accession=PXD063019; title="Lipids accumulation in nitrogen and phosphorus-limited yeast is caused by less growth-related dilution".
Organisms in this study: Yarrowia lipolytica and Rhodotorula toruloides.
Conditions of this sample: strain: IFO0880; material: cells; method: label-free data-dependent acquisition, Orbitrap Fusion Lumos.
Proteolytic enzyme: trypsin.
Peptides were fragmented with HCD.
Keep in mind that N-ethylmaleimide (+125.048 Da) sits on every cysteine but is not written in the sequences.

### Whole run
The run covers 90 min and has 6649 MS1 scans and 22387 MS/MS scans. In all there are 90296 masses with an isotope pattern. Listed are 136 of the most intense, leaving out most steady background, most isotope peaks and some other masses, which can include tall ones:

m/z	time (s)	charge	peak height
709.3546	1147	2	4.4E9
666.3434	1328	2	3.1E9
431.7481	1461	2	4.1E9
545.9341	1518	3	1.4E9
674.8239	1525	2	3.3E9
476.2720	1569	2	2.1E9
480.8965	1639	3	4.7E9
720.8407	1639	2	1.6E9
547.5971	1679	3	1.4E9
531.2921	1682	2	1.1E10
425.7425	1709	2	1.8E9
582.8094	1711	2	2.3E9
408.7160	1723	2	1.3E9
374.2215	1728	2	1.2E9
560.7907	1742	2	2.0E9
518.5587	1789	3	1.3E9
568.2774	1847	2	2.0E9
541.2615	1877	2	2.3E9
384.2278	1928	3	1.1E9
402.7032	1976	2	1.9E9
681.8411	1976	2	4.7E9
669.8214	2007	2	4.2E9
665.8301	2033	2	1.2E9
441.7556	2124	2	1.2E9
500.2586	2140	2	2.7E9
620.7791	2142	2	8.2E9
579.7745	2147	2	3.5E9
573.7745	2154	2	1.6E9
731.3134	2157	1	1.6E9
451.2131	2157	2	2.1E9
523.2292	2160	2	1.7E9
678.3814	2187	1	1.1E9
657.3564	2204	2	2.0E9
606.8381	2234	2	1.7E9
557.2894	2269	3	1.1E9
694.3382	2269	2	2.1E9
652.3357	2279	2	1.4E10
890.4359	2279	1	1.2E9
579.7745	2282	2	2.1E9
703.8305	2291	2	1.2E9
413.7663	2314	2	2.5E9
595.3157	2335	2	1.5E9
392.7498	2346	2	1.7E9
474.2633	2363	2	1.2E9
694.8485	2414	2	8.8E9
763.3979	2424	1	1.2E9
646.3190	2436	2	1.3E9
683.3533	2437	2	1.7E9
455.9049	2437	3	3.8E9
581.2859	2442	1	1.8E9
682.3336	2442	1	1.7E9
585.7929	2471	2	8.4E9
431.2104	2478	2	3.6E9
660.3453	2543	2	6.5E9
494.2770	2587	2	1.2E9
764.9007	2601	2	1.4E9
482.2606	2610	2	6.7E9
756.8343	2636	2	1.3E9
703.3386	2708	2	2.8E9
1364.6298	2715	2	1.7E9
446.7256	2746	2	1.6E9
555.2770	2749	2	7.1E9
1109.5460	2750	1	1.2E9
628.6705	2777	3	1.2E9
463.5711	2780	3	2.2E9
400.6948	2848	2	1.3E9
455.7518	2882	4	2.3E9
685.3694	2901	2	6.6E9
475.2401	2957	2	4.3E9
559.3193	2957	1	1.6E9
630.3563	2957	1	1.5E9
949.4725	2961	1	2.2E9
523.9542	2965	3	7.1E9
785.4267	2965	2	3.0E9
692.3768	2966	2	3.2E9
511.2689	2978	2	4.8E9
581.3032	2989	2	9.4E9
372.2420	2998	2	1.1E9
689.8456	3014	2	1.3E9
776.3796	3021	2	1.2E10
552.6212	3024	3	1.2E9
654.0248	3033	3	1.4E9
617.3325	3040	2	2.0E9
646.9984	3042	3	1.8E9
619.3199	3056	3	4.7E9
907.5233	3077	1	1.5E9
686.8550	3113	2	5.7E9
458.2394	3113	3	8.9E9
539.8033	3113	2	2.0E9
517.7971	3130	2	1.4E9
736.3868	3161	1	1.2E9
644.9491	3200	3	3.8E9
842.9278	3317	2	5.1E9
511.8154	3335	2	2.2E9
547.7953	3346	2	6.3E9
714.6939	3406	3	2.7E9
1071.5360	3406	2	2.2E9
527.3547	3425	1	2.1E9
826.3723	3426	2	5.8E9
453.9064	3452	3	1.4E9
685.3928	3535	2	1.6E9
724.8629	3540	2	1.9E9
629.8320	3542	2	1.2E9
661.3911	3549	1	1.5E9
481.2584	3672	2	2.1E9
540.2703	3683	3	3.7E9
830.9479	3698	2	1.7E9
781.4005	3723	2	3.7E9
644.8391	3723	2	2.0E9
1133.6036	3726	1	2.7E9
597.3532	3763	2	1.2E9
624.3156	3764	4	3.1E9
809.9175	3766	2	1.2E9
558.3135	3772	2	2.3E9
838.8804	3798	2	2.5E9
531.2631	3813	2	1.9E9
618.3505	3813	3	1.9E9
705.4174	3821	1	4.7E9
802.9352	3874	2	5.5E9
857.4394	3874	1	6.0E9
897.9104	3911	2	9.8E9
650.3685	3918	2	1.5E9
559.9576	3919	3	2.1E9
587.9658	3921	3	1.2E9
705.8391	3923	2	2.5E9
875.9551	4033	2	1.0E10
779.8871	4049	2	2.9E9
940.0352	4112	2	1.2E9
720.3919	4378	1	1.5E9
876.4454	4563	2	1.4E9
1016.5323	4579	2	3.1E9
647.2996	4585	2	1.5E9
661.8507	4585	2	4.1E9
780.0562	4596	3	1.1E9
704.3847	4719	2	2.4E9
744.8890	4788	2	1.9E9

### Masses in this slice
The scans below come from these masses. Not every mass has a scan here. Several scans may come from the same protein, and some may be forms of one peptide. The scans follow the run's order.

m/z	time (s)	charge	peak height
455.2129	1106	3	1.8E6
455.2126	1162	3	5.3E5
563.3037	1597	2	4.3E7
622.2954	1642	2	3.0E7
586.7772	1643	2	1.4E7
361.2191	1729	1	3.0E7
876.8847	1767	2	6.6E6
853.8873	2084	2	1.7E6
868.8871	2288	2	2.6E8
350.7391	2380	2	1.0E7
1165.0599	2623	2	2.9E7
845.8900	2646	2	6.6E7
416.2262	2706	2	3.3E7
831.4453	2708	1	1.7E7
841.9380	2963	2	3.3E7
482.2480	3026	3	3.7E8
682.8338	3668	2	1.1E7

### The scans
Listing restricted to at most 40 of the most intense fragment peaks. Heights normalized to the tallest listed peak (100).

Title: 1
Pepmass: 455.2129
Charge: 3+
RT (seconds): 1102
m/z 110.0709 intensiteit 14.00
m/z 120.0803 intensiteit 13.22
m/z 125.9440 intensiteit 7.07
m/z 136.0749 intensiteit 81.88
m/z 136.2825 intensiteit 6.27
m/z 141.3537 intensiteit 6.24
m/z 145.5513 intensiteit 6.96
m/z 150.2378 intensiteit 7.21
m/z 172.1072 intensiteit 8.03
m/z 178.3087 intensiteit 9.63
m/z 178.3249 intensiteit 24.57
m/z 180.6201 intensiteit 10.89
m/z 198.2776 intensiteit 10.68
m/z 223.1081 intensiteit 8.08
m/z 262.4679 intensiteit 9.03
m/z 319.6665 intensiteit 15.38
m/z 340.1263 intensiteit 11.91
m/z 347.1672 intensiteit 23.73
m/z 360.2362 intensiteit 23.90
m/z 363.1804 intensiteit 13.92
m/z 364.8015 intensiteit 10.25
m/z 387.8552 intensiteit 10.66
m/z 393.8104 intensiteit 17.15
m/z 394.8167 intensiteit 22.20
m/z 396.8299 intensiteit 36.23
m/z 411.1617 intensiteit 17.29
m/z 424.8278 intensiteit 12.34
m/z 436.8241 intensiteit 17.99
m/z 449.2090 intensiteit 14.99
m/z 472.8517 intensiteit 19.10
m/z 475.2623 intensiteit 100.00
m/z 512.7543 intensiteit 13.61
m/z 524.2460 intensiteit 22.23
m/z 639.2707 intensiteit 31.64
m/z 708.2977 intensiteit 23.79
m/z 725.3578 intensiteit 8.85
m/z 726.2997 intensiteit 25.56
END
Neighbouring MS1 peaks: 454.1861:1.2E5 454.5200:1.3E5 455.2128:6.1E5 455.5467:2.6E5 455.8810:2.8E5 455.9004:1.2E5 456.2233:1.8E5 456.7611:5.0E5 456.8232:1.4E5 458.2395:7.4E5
Labelled peaks:
* 360.24 = y3
* 180.62 = y3++
* 475.26 = y4
* 319.67 = y5++
* 725.36 = y6
* 363.18 = y6++
* 512.75 = y9++
* 340.13 = b3
* 411.16 = b4
* 524.25 = b5
* 639.27 = b6
* 726.30 = b7
* 172.11 = y3-NH3++
* 708.30 = b7-H2O
* 449.21 = prec-H2O+++
* 110.07 = immonium H
* 136.07 = immonium Y
Best match: DSHALDSYDGRK, secure, 99%
From: CBF/Mak21 family-domain containing protein (AAT19DRAFT_12600, A0A2T0AGQ8)

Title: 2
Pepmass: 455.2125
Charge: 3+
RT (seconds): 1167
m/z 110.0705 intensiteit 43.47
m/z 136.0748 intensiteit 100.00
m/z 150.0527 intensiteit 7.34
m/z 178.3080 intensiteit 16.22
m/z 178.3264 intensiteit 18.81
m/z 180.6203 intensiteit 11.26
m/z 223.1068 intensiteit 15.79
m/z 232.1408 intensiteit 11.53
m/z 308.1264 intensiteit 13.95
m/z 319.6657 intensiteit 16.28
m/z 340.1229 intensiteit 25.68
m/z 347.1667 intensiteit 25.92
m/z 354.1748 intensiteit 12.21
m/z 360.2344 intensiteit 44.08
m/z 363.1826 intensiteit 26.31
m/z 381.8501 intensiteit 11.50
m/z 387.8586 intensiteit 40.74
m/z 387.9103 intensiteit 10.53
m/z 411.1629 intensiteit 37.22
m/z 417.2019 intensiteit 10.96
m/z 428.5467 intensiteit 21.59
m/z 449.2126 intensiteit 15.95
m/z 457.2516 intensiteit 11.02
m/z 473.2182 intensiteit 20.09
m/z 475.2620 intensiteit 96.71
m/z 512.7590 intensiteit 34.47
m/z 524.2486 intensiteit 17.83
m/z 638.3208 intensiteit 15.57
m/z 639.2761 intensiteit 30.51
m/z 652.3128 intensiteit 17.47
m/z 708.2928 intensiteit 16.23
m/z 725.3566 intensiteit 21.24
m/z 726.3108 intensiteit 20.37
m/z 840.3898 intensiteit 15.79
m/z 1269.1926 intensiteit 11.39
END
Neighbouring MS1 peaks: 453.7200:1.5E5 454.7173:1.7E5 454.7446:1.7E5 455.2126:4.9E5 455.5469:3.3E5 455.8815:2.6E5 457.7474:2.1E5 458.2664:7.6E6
Same precursor as scan 1. The peaks in common include scan 1's b7, y3, y3++, y4, y5++, y6, y6++ and y9++.
Labelled peaks:
* 360.23 = y3
* 180.62 = y3++
* 475.26 = y4
* 638.32 = y5
* 319.67 = y5++
* 725.36 = y6
* 363.18 = y6++
* 840.39 = y7
* 512.76 = y9++
* 387.86 = y10+++
* 340.12 = b3
* 411.16 = b4
* 524.25 = b5
* 639.28 = b6
* 726.31 = b7
* 457.25 = y4-H2O
* 354.17 = y6-H2O++
* 708.29 = b7-H2O
* 449.21 = prec-H2O+++
* 110.07 = immonium H
* 136.07 = immonium Y
Best match: DSHALDSYDGRK, secure, 99%
From: CBF/Mak21 family-domain containing protein (AAT19DRAFT_12600, A0A2T0AGQ8)

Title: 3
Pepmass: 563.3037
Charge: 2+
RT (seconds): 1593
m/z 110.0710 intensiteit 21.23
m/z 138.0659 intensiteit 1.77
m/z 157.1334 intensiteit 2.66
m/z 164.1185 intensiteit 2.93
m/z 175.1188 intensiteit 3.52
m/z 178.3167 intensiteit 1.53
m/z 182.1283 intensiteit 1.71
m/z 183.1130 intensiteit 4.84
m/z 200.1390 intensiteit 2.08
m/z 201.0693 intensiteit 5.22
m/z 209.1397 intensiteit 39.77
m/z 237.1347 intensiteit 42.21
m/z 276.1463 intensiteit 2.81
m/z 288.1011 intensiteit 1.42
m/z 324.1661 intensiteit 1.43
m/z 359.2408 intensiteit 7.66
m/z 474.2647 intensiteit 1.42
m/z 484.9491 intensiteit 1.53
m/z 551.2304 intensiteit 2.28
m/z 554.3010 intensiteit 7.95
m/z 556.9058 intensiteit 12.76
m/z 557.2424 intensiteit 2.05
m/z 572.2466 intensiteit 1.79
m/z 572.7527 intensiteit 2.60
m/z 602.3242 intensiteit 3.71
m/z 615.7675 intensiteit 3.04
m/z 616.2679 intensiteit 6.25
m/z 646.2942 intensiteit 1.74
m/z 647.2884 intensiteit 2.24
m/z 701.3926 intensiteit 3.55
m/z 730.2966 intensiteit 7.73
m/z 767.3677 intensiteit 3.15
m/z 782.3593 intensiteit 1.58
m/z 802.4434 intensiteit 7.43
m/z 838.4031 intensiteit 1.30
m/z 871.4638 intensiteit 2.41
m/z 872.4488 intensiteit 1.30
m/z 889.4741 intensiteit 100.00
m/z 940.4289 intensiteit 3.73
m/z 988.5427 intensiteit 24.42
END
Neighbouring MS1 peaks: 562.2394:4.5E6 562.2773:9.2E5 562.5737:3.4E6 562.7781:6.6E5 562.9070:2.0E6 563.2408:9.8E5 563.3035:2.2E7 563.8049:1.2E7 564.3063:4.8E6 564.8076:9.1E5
Labelled peaks:
* 175.12 = y1
* 359.24 = y3
* 474.26 = y4
* 602.32 = y5
* 701.39 = y6
* 802.44 = y7
* 889.47 = y8
* 988.54 = y9
* 237.13 = b2
* 324.17 = b3
* 767.37 = b7
* 838.40 = b8
* 871.46 = y8-H2O
* 872.45 = y8-NH3
* 209.14 = a2
* 554.30 = prec-H2O++
* 110.07 = immonium H
Best match: HVSTVQDAIR, secure, 99%
From: Uncharacterized protein (AAT19DRAFT_8469, A0A2T0AHA1)

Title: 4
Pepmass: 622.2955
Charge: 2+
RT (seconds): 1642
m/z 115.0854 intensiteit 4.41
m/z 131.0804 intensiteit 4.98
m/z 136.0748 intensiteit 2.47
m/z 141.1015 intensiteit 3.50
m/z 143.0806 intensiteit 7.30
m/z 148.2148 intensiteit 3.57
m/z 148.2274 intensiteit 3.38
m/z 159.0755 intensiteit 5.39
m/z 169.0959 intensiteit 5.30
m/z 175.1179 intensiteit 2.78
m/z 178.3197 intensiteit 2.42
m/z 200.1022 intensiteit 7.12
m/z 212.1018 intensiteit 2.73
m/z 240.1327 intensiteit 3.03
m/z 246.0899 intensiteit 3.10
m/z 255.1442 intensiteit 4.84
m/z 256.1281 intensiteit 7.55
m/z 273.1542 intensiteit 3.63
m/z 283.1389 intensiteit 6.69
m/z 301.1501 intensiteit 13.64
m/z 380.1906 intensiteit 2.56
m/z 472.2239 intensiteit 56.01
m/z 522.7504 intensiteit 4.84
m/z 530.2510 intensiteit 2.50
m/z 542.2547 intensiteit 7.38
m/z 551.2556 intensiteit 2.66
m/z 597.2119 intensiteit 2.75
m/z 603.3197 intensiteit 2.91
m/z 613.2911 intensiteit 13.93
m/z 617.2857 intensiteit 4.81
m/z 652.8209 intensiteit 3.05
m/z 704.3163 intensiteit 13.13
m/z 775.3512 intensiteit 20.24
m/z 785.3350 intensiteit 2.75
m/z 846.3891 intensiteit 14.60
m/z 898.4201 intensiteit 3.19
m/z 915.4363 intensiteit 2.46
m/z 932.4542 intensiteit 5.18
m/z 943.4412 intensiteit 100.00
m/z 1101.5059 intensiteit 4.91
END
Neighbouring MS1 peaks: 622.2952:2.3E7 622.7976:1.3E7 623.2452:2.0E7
Labelled peaks:
* 175.12 = y1
* 530.25 = y4
* 617.29 = y5
* 704.32 = y6
* 775.35 = y7
* 846.39 = y8
* 943.44 = y9
* 472.22 = y9++
* 522.75 = y10++
* 1101.51 = y11
* 551.26 = y11++
* 143.08 = b2
* 200.10 = b3
* 301.15 = b4
* 542.25 = y11-H2O++
* 283.14 = b4-H2O
* 380.19 = b5-H2O
* 115.09 = a2
* 273.15 = a4
* 613.29 = prec-H2O++
* 131.08 = int GT-CO
* 141.10 = int PA-CO
* 159.08 = int GT
* 169.10 = int PA
* 240.13 = int PAA
* 256.13 = int GTP
Best match: AAGTPAASSSHMR, secure, 99%
From: CBF/Mak21 family-domain containing protein (AAT19DRAFT_12600, A0A2T0AGQ8)

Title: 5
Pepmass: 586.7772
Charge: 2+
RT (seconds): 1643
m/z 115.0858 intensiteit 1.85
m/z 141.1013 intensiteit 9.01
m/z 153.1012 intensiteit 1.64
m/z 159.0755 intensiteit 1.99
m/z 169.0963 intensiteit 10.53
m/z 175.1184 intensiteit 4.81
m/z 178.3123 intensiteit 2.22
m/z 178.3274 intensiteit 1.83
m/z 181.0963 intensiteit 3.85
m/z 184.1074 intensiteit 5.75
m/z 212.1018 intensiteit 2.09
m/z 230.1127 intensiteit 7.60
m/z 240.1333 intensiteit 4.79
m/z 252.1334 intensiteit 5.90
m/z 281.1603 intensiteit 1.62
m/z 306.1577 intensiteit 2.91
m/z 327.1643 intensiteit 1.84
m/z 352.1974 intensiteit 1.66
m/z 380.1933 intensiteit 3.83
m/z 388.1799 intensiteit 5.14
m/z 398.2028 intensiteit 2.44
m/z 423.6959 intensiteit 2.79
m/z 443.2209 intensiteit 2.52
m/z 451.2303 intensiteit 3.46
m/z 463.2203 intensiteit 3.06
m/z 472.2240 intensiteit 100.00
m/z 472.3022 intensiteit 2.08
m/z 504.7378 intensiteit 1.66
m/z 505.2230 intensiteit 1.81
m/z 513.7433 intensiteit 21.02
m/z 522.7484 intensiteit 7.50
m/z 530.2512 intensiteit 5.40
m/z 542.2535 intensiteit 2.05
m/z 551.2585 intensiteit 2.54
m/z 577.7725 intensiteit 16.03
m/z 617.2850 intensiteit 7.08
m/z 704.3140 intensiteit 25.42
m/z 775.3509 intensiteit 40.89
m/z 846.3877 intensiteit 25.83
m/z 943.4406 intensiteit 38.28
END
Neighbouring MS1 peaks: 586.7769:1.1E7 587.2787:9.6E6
Relative to scan 4, the neutral mass is about 71.04 Da lighter. The two peak together, so the shorter may have broken off the longer in the ion source. Shared peaks include that scan's y5, y6, y7, y8, y9, y9++, y10++ and y11++. Moved by the same mass: that scan's b4 to 230.11 (b3 here).
Labelled peaks:
* 175.12 = y1
* 306.16 = y2
* 443.22 = y3
* 530.25 = y4
* 617.29 = y5
* 704.31 = y6
* 775.35 = y7
* 388.18 = y7++
* 846.39 = y8
* 423.70 = y8++
* 943.44 = y9
* 472.22 = y9++
* 522.75 = y10++
* 551.26 = y11++
* 230.11 = b3
* 327.16 = b4
* 398.20 = b5
* 463.22 = y9-H2O++
* 513.74 = y10-H2O++
* 542.25 = y11-H2O++
* 212.10 = b3-H2O
* 380.19 = b5-H2O
* 451.23 = b6-H2O
* 577.77 = prec-H2O++
* 141.10 = int PA-CO
* 159.08 = int GT
* 169.10 = int PA
* 240.13 = int PAA
Best match: AGTPAASSSHMR, secure, 99%
From: CBF/Mak21 family-domain containing protein (AAT19DRAFT_12600, A0A2T0AGQ8)

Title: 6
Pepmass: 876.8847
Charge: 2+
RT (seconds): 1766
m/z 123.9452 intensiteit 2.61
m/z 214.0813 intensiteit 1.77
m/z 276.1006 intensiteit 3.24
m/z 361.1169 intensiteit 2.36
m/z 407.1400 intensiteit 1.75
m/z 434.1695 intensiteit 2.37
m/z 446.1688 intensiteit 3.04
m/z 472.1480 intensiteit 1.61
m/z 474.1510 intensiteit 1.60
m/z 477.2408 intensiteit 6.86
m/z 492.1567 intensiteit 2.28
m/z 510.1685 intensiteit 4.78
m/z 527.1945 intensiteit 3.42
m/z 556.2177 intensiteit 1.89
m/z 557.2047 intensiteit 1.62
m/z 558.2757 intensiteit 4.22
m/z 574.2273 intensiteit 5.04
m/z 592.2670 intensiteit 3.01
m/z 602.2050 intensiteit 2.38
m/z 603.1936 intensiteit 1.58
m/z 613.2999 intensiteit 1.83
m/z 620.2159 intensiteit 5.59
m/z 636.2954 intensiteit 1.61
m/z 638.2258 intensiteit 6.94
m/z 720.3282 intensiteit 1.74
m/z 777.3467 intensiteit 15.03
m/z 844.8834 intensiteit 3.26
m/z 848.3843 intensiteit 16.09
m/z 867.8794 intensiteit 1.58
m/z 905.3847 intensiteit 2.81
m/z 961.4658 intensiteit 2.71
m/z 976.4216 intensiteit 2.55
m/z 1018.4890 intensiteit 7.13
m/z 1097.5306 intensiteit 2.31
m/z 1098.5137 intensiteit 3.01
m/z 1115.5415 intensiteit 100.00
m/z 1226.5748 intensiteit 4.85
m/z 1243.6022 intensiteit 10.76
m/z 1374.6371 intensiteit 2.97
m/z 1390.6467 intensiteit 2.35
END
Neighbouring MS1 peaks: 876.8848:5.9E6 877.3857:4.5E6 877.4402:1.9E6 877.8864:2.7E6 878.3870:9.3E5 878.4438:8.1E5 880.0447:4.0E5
Labelled peaks:
* 477.24 = y4
* 592.27 = y5
* 720.33 = y6
* 777.35 = y7
* 848.38 = y8
* 961.47 = y9
* 1018.49 = y10
* 1115.54 = y11
* 558.28 = y11++
* 1243.60 = y12
* 1374.64 = y13
* 510.17 = b5
* 638.23 = b6
* 905.38 = b9
* 976.42 = b10
* 1097.53 = y11-H2O
* 1098.51 = y11-NH3
* 1226.57 = y12-NH3
* 613.30 = y12-H2O++
* 214.08 = b3-H2O
* 361.12 = b4-H2O
* 446.17 = b5-CH4SO
* 492.16 = b5-H2O
* 574.23 = b6-CH4SO
* 620.22 = b6-H2O
* 844.88 = prec-CH4SO++
* 867.88 = prec-H2O++
* 407.14 = int M[Oxidation]MQ
Best match: GSSM[Oxidation]MQPGLAGQDSTNR, probable, 95%
From: CBF/Mak21 family-domain containing protein (AAT19DRAFT_12600, A0A2T0AGQ8)

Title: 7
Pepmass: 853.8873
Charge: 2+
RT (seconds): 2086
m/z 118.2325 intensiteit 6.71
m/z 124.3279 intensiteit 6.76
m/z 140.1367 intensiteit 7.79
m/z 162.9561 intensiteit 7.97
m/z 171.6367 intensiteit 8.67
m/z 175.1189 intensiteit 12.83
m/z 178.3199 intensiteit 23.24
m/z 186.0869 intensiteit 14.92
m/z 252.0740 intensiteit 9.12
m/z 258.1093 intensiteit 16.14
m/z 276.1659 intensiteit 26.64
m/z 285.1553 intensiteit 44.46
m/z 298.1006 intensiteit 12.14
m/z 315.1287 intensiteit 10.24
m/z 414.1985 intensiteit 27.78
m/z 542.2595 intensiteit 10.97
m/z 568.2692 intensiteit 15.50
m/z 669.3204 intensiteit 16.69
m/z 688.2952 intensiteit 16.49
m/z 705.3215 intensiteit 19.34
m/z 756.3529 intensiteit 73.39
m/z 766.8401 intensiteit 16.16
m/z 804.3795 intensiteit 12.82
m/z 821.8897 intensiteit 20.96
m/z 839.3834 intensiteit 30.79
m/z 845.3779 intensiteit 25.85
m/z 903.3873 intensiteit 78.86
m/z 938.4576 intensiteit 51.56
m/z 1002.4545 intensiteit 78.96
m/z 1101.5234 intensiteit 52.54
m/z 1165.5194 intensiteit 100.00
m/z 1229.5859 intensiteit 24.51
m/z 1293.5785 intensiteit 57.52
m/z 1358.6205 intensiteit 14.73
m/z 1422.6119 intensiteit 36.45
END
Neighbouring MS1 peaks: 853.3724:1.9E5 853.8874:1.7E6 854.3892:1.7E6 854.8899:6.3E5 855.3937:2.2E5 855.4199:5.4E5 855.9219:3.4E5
Labelled peaks:
* 175.12 = y1
* 276.17 = y2
* 568.27 = y4
* 669.32 = y5
* 756.35 = y6
* 903.39 = y7
* 1002.45 = y8
* 1165.52 = y9
* 1293.58 = y10
* 1422.61 = y11
* 285.16 = b3
* 414.20 = b4
* 542.26 = b5
* 705.32 = b6
* 839.38 = y7-CH4SO
* 938.46 = y8-CH4SO
* 1101.52 = y9-CH4SO
* 1229.59 = y10-CH4SO
* 1358.62 = y11-CH4SO
* 766.84 = y12-H2O++
* 688.30 = b6-NH3
* 821.89 = prec-CH4SO++
* 845.38 = prec-NH3++
* 186.09 = int GQ
* 258.11 = int QE
* 315.13 = int GQE
Best match: VGQEQYVM[Oxidation]STYETR, secure, 99%
From: Organic solute transporter Ostalpha-domain containing protein (FGENESH: predicted gene_8.173, A0A0K3CIJ0)

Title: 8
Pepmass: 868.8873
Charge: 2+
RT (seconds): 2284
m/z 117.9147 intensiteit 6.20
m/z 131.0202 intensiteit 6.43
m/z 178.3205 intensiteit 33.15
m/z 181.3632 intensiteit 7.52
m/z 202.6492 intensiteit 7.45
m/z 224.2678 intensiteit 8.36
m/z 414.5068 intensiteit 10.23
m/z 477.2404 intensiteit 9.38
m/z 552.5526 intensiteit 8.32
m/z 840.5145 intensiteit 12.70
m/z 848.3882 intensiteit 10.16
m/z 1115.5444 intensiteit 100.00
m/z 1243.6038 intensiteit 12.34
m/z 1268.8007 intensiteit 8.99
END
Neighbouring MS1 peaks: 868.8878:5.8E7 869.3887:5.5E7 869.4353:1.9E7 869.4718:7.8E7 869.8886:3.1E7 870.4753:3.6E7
Against scan 6, this peptide measures about 15.99 Da lighter. Recurring here: that scan's y4, y8, y11 and y12.
Labelled peaks:
* 477.24 = y4
* 848.39 = y8
* 1115.54 = y11
* 1243.60 = y12
Best match: GSSMMQPGLAGQDSTNR, probable, 90%
From: CBF/Mak21 family-domain containing protein (AAT19DRAFT_12600, A0A2T0AGQ8)

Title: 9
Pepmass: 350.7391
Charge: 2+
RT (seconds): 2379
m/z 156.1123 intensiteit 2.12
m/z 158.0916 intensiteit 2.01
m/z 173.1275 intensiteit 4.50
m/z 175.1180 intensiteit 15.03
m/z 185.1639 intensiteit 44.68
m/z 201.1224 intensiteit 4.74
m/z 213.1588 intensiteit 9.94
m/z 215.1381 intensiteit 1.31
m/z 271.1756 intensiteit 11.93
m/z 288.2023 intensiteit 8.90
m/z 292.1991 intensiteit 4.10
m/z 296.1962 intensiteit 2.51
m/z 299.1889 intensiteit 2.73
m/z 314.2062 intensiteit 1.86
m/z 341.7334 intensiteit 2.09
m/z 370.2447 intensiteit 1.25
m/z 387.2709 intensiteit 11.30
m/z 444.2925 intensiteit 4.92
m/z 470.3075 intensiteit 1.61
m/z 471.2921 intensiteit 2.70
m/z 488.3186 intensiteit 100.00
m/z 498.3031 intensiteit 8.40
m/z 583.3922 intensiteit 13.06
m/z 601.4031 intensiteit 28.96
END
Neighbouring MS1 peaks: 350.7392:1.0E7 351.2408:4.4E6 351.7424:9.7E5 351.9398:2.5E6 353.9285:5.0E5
Labelled peaks:
* 488.32 = y5
* 601.40 = y6
* 213.16 = b2
* 471.29 = y5-NH3
* 185.16 = a2
* 341.73 = prec-H2O++
Best match: VIGGVKK, outside chance, 35%
From: tRNA-splicing endonuclease subunit Sen2 (B0I71DRAFT_132979, A0A1H6PIM7, Yarrowia lipolytica), if the peptide is right

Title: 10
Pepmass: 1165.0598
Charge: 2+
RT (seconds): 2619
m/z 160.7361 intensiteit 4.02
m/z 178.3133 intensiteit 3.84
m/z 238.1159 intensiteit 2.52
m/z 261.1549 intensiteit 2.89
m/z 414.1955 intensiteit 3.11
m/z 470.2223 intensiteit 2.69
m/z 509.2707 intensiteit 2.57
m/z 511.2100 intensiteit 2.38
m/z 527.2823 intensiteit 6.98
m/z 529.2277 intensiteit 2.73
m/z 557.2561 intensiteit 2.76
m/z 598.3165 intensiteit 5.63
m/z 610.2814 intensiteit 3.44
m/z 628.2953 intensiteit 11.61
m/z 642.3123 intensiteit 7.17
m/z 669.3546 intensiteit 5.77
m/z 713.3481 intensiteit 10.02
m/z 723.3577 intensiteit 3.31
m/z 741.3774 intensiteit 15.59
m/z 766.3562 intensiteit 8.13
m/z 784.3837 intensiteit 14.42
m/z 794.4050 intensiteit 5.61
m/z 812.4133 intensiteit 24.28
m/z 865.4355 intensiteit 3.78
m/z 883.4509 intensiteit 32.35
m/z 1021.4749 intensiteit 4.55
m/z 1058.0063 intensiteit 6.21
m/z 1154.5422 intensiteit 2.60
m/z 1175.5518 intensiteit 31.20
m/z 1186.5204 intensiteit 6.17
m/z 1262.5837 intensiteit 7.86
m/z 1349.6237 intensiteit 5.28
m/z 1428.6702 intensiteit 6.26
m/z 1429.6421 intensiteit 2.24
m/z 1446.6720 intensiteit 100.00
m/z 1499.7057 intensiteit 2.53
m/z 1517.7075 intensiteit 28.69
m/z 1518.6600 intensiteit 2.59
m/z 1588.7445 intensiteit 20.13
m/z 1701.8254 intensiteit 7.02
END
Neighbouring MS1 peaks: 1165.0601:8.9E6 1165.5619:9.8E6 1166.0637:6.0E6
Labelled peaks:
* 261.15 = y2
* 766.36 = y7
* 1021.47 = y10
* 1175.55 = y12
* 1262.58 = y13
* 1349.62 = y14
* 1446.67 = y15
* 1517.71 = y16
* 1588.74 = y17
* 1701.83 = y18
* 1058.01 = y23++
* 470.22 = b5
* 557.26 = b6
* 628.30 = b7
* 741.38 = b8
* 812.41 = b9
* 883.45 = b10
* 1428.67 = y15-H2O
* 1429.64 = y15-NH3
* 1499.71 = y16-H2O
* 610.28 = b7-H2O
* 794.41 = b9-H2O
* 865.44 = b10-H2O
* 414.20 = int PSASA
* 527.28 = int PSASAL
Best match: VDPSASALAAPSSPGPSASTTTDNK, secure, 99%
From: Uncharacterized protein (AAT19DRAFT_8469, A0A2T0AHA1)

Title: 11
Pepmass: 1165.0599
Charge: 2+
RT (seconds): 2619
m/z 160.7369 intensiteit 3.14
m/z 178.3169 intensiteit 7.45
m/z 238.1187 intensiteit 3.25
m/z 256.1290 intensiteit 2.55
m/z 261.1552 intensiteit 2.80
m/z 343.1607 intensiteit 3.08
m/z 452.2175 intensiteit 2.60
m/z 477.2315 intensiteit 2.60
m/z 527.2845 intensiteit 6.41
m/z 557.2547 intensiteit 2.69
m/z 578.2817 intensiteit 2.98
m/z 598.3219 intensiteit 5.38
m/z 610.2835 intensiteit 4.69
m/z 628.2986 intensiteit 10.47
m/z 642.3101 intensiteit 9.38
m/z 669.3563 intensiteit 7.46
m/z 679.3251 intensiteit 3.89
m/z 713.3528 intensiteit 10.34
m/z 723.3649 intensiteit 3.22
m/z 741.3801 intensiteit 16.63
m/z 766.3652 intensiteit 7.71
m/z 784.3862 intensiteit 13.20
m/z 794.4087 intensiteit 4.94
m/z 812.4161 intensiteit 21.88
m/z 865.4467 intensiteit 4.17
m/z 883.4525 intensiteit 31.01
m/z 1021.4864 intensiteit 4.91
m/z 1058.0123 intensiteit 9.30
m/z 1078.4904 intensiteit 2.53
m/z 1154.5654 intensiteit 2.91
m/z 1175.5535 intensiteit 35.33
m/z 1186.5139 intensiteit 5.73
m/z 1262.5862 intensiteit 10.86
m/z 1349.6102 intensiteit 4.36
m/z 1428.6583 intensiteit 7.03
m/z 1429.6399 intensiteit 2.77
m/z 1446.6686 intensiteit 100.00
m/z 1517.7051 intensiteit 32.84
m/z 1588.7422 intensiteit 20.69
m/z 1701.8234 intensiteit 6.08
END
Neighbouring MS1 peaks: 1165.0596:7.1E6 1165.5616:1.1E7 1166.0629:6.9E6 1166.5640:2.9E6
Same precursor as scan 10 and at about the same time. The peaks in common include that scan's y12, y13, y14, y15, y16, y17, y18 and y23++.
Labelled peaks:
* 261.16 = y2
* 477.23 = y4
* 578.28 = y5
* 679.33 = y6
* 766.37 = y7
* 1021.49 = y10
* 1078.49 = y11
* 1175.55 = y12
* 1262.59 = y13
* 1349.61 = y14
* 1446.67 = y15
* 1517.71 = y16
* 1588.74 = y17
* 1701.82 = y18
* 1058.01 = y23++
* 557.25 = b6
* 628.30 = b7
* 741.38 = b8
* 812.42 = b9
* 883.45 = b10
* 1154.57 = b13
* 1428.66 = y15-H2O
* 1429.64 = y15-NH3
* 452.22 = b5-H2O
* 610.28 = b7-H2O
* 723.36 = b8-H2O
* 794.41 = b9-H2O
* 865.45 = b10-H2O
* 238.12 = int PSA-H2O
* 256.13 = int PSA
* 343.16 = int PSAS
* 527.28 = int PSASAL
Best match: VDPSASALAAPSSPGPSASTTTDNK, secure, 99%
From: Uncharacterized protein (AAT19DRAFT_8469, A0A2T0AHA1)

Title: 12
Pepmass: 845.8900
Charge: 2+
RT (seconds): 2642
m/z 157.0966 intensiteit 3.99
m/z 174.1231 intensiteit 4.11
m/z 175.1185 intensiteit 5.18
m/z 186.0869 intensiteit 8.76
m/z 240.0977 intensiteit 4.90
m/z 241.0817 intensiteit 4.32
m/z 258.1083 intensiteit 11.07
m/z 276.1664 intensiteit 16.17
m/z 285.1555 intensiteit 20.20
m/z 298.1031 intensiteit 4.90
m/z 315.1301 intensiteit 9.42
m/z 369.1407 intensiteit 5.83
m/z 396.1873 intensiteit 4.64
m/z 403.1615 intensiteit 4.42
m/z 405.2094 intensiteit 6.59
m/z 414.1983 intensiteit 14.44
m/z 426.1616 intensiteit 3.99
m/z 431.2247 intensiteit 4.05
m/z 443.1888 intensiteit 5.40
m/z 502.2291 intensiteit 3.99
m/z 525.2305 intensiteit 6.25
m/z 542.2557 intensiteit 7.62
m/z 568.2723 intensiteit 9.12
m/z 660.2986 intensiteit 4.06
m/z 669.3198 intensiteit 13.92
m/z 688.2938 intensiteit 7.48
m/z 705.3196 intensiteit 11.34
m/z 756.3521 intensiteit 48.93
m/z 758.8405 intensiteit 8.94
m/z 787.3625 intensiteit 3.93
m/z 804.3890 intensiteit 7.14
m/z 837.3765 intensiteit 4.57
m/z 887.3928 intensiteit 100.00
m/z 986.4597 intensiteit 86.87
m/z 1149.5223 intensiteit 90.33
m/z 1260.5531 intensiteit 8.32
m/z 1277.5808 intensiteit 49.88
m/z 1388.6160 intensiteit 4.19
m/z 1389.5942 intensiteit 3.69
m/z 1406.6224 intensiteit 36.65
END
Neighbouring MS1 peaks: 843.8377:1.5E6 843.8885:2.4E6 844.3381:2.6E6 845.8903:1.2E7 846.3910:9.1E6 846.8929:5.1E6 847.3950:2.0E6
Relative to scan 7, the neutral mass is about 15.99 Da lighter. Recurring here: that scan's b4, b5, b6, y1, y2, y4, y5 and y6. Moved by the same mass: that scan's y7 to 887.39, y8 to 986.46, y9 to 1149.52, y10 to 1277.58, y11 to 1406.62.
Labelled peaks:
* 175.12 = y1
* 276.17 = y2
* 405.21 = y3
* 568.27 = y4
* 669.32 = y5
* 756.35 = y6
* 887.39 = y7
* 986.46 = y8
* 1149.52 = y9
* 1277.58 = y10
* 1406.62 = y11
* 157.10 = b2
* 285.16 = b3
* 414.20 = b4
* 542.26 = b5
* 705.32 = b6
* 804.39 = b7
* 1260.55 = y10-NH3
* 1388.62 = y11-H2O
* 1389.59 = y11-NH3
* 758.84 = y12-H2O++
* 396.19 = b4-H2O
* 525.23 = b5-NH3
* 688.29 = b6-NH3
* 787.36 = b7-NH3
* 837.38 = prec-NH3++
* 186.09 = int GQ
* 240.10 = int QE-H2O
* 258.11 = int QE
* 315.13 = int GQE
* 443.19 = int GQEQ
Best match: VGQEQYVMSTYETR, secure, 99%
From: Organic solute transporter Ostalpha-domain containing protein (FGENESH: predicted gene_8.173, A0A0K3CIJ0)

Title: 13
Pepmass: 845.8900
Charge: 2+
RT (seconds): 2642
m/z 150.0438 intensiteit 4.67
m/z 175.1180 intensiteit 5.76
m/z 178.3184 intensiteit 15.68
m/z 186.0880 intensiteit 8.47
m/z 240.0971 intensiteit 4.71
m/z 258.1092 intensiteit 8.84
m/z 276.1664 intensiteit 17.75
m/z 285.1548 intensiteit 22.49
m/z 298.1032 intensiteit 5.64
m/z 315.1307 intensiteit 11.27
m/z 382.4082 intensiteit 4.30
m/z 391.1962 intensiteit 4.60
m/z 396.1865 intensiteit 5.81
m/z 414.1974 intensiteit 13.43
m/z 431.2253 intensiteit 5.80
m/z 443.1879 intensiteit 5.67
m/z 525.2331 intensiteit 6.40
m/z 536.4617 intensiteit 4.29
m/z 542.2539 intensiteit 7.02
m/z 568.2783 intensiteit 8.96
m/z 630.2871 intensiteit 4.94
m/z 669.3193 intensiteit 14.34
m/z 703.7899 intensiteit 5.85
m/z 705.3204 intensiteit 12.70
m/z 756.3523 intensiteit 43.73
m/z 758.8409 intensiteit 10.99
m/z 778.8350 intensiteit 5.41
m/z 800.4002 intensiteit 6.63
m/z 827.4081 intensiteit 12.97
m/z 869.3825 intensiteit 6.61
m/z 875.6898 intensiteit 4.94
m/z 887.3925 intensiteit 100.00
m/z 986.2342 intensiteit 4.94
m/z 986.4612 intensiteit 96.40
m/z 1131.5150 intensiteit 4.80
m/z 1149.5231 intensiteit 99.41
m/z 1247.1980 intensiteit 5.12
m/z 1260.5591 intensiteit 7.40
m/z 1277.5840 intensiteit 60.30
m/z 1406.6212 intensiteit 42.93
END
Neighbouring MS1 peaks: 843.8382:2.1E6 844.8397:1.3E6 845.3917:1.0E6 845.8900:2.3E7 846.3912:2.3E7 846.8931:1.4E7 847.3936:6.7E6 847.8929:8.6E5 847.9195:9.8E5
The same precursor as scan 12 and at about the same time. The peaks in common include that scan's y2, y5, y6, y7, y8, y9, y10 and y11.
Labelled peaks:
* 175.12 = y1
* 276.17 = y2
* 669.32 = y5
* 756.35 = y6
* 887.39 = y7
* 986.46 = y8
* 1149.52 = y9
* 1277.58 = y10
* 1406.62 = y11
* 285.15 = b3
* 414.20 = b4
* 542.25 = b5
* 705.32 = b6
* 869.38 = y7-H2O
* 1131.52 = y9-H2O
* 1260.56 = y10-NH3
* 630.29 = y10-H2O++
* 758.84 = y12-H2O++
* 396.19 = b4-H2O
* 525.23 = b5-NH3
* 186.09 = int GQ
* 240.10 = int QE-H2O
* 258.11 = int QE
* 315.13 = int GQE
* 391.20 = int QYV
* 443.19 = int GQEQ
Best match: VGQEQYVMSTYETR, secure, 99%
From: Organic solute transporter Ostalpha-domain containing protein (FGENESH: predicted gene_8.173, A0A0K3CIJ0)

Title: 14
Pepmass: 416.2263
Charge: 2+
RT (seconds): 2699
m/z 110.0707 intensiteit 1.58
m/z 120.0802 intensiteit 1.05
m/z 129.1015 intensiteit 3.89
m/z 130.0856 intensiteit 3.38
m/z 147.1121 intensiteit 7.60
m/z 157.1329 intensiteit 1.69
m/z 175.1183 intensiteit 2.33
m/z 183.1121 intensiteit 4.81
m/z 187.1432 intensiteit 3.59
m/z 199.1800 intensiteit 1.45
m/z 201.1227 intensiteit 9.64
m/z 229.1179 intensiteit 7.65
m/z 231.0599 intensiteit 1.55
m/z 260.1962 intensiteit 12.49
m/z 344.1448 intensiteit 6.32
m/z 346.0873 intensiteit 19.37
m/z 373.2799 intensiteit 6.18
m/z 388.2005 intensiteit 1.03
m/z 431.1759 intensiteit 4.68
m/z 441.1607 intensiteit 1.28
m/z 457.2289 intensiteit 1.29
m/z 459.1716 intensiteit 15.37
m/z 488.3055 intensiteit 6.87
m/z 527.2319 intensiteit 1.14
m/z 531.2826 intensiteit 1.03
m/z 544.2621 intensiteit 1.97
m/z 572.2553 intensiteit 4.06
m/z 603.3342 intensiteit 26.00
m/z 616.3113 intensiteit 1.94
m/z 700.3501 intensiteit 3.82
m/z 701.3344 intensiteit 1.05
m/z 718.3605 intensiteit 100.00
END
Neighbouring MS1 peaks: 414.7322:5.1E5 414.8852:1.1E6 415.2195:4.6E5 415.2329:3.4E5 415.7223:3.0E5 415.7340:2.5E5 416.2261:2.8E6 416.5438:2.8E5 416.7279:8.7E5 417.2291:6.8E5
Labelled peaks:
* 147.11 = y1
* 260.20 = y2
* 373.28 = y3
* 488.31 = y4
* 603.33 = y5
* 718.36 = y6
* 229.12 = b2
* 344.14 = b3
* 459.17 = b4
* 572.26 = b5
* 129.10 = y1-H2O
* 130.09 = y1-NH3
* 700.35 = y6-H2O
* 701.33 = y6-NH3
* 441.16 = b4-H2O
* 201.12 = a2
* 431.18 = a4
* 544.26 = a5
* 231.06 = int DD
* 346.09 = int DDD
* 457.23 = int DDLL
Best match: IDDDLLK, secure, 99%
From: CBF/Mak21 family-domain containing protein (AAT19DRAFT_12600, A0A2T0AGQ8)

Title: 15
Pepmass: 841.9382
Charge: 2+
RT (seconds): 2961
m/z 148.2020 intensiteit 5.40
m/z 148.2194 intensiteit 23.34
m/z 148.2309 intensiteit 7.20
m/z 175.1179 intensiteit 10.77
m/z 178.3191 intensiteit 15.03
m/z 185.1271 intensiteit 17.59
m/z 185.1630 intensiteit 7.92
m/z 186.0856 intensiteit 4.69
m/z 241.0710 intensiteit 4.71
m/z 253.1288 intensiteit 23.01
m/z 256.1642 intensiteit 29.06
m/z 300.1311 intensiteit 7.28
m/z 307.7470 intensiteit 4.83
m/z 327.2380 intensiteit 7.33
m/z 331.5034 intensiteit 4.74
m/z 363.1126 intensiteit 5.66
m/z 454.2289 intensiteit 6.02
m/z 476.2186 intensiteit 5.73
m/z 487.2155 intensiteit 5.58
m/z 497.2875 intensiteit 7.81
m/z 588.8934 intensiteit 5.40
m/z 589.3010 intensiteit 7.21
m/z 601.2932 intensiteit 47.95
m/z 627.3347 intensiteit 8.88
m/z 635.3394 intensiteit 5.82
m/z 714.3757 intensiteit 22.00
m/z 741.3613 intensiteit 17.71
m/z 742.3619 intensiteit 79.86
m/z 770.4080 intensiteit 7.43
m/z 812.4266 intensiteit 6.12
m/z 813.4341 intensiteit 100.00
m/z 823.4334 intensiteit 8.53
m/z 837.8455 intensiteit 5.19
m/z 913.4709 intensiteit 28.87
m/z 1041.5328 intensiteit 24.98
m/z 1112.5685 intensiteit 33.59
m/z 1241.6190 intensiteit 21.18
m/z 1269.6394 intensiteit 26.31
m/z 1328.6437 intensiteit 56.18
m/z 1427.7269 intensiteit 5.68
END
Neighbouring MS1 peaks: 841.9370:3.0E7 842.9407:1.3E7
Labelled peaks:
* 175.12 = y1
* 601.29 = y5
* 714.38 = y6
* 913.47 = y8
* 1041.53 = y9
* 1112.57 = y10
* 1241.62 = y11
* 1328.64 = y12
* 1427.73 = y13
* 185.13 = b2
* 256.16 = b3
* 770.41 = b8
* 487.22 = y4-NH3
* 741.36 = y14-NH3++
* 823.43 = b9-H2O
Best match: LAAVSEAQAQLPEAER, secure, 99%
From: CBF/Mak21 family-domain containing protein (AAT19DRAFT_12600, A0A2T0AGQ8)

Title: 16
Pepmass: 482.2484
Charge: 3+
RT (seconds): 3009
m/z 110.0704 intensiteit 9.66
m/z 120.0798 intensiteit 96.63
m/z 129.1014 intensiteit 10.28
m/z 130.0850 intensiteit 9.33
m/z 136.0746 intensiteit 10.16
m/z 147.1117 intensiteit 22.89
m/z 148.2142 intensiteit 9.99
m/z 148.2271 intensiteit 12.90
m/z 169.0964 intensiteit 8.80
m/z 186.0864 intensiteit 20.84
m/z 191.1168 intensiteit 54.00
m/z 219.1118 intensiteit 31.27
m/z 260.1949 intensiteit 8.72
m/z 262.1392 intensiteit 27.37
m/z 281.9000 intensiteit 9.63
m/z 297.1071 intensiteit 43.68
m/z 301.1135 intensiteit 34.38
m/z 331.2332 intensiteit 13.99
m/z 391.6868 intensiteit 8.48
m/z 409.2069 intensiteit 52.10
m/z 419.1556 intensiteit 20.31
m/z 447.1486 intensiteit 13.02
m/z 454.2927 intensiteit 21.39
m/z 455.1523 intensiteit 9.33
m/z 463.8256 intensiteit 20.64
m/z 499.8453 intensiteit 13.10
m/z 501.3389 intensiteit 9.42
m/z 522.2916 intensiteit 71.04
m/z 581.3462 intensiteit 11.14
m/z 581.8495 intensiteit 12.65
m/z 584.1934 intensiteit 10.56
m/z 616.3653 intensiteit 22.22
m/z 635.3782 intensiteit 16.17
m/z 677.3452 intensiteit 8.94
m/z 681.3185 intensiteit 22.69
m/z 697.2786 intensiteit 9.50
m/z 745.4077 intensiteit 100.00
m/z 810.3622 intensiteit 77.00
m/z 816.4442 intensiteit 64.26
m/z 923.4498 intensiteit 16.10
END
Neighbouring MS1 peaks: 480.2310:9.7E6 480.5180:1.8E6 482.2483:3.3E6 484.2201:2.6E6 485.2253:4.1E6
Labelled peaks:
* 147.11 = y1
* 262.14 = y2
* 409.21 = y3
* 522.29 = y4
* 635.38 = y5
* 681.32 = b6
* 810.36 = b7
* 923.45 = b8
* 129.10 = y1-H2O
* 130.09 = y1-NH3
* 455.15 = int HSDD
* 110.07 = immonium H
* 120.08 = immonium F
Best match: IIHSDDEIIFDK, secure, 99%
From: BY PROTMAP: gi|472586672|gb|EMS24191.1| ABC fatty acid transporter [Rhodosporidium toruloides NP11] (FGENESH: predicted gene_3.366, A0A0K3C8J8)

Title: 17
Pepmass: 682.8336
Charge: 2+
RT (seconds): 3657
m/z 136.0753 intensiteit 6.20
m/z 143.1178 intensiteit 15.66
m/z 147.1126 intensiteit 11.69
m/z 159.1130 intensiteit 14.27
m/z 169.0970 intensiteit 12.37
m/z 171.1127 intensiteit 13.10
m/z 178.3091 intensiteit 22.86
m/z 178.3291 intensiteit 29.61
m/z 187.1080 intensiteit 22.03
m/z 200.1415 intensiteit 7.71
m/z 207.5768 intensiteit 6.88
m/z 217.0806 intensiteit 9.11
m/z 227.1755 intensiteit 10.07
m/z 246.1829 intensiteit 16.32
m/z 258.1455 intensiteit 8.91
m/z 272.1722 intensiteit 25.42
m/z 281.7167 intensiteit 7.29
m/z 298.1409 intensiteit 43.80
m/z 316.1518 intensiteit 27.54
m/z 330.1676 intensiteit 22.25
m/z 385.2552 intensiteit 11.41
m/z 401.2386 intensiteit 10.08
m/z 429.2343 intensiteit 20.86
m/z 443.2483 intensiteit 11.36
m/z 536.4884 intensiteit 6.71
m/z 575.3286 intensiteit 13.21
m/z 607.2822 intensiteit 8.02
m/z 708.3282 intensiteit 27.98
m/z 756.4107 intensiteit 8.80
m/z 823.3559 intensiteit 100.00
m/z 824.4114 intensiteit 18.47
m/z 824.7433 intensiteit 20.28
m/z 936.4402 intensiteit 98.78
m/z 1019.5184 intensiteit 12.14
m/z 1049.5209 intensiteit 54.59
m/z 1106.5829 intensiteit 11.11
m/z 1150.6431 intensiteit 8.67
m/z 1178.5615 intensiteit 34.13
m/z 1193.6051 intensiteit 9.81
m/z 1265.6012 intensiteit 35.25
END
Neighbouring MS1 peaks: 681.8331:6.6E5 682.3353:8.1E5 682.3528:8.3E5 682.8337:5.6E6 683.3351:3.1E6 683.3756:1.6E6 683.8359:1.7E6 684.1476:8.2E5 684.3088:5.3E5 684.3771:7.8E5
Labelled peaks:
* 147.11 = y1
* 246.18 = y2
* 607.28 = y5
* 708.33 = y6
* 823.36 = y7
* 936.44 = y8
* 1049.52 = y9
* 1178.56 = y10
* 1265.60 = y11
* 187.11 = b2
* 316.15 = b3
* 429.23 = b4
* 169.10 = b2-H2O
* 298.14 = b3-H2O
* 159.11 = a2
* 401.24 = a4
* 227.18 = int LL
* 330.17 = int SEL
Best match: VSELLDTMDDVK, secure, 99%
From: BY PROTMAP: gi|472586672|gb|EMS24191.1| ABC fatty acid transporter [Rhodosporidium toruloides NP11] (FGENESH: predicted gene_3.366, A0A0K3C8J8)

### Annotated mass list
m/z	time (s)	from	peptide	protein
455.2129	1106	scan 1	DSHALDSYDGRK	CBF/Mak21 family-domain containing protein (A0A2T0AGQ8)
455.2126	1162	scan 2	DSHALDSYDGRK	CBF/Mak21 family-domain containing protein (A0A2T0AGQ8)
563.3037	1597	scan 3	HVSTVQDAIR	Uncharacterized protein (A0A2T0AHA1)
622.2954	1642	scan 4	AAGTPAASSSHMR	CBF/Mak21 family-domain containing protein (A0A2T0AGQ8)
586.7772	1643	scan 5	AGTPAASSSHMR	CBF/Mak21 family-domain containing protein (A0A2T0AGQ8)
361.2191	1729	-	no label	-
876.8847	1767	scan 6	GSSM[Oxidation]MQPGLAGQDSTNR	CBF/Mak21 family-domain containing protein (A0A2T0AGQ8)
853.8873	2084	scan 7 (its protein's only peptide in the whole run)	VGQEQYVM[Oxidation]STYETR	Organic solute transporter Ostalpha-domain containing protein (A0A0K3CIJ0) (rests on one peptide)
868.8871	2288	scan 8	GSSMMQPGLAGQDSTNR	CBF/Mak21 family-domain containing protein (A0A2T0AGQ8)
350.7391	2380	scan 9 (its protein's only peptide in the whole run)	VIGGVKK (only a guess)	tRNA-splicing endonuclease subunit Sen2 (A0A1H6PIM7), if the peptide is right (rests on one peptide)
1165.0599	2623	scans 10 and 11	VDPSASALAAPSSPGPSASTTTDNK	Uncharacterized protein (A0A2T0AHA1)
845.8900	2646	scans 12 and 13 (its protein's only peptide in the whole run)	VGQEQYVMSTYETR	Organic solute transporter Ostalpha-domain containing protein (A0A0K3CIJ0) (rests on one peptide)
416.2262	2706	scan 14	IDDDLLK	CBF/Mak21 family-domain containing protein (A0A2T0AGQ8)
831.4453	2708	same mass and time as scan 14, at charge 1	IDDDLLK	CBF/Mak21 family-domain containing protein (A0A2T0AGQ8)
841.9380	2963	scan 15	LAAVSEAQAQLPEAER	CBF/Mak21 family-domain containing protein (A0A2T0AGQ8)
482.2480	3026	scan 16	IIHSDDEIIFDK	BY PROTMAP: gi|472586672|gb|EMS24191.1| ABC fatty acid transporter [Rhodosporidium toruloides NP11] (A0A0K3C8J8)
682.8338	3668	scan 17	VSELLDTMDDVK	BY PROTMAP: gi|472586672|gb|EMS24191.1| ABC fatty acid transporter [Rhodosporidium toruloides NP11] (A0A0K3C8J8)

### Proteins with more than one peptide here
- Scans 1, 2, 4, 5, 6, 8, 14 and 15: 6 peptides of CBF/Mak21 family-domain containing protein (AAT19DRAFT_12600, A0A2T0AGQ8). These scans cover residues 501-513, 651-657, 783-810 and 881-897 of its 1161 residues.
- Scans 3, 10 and 11: 2 peptides of Uncharacterized protein (AAT19DRAFT_8469, A0A2T0AHA1). These scans cover residues 674-698 and 752-761 of its 946 residues.
- Scans 16 and 17: 2 peptides of BY PROTMAP: gi|472586672|gb|EMS24191.1| ABC fatty acid transporter [Rhodosporidium toruloides NP11] (FGENESH: predicted gene_3.366, A0A0K3C8J8). These scans cover residues 449-460 and 498-509 of its 761 residues.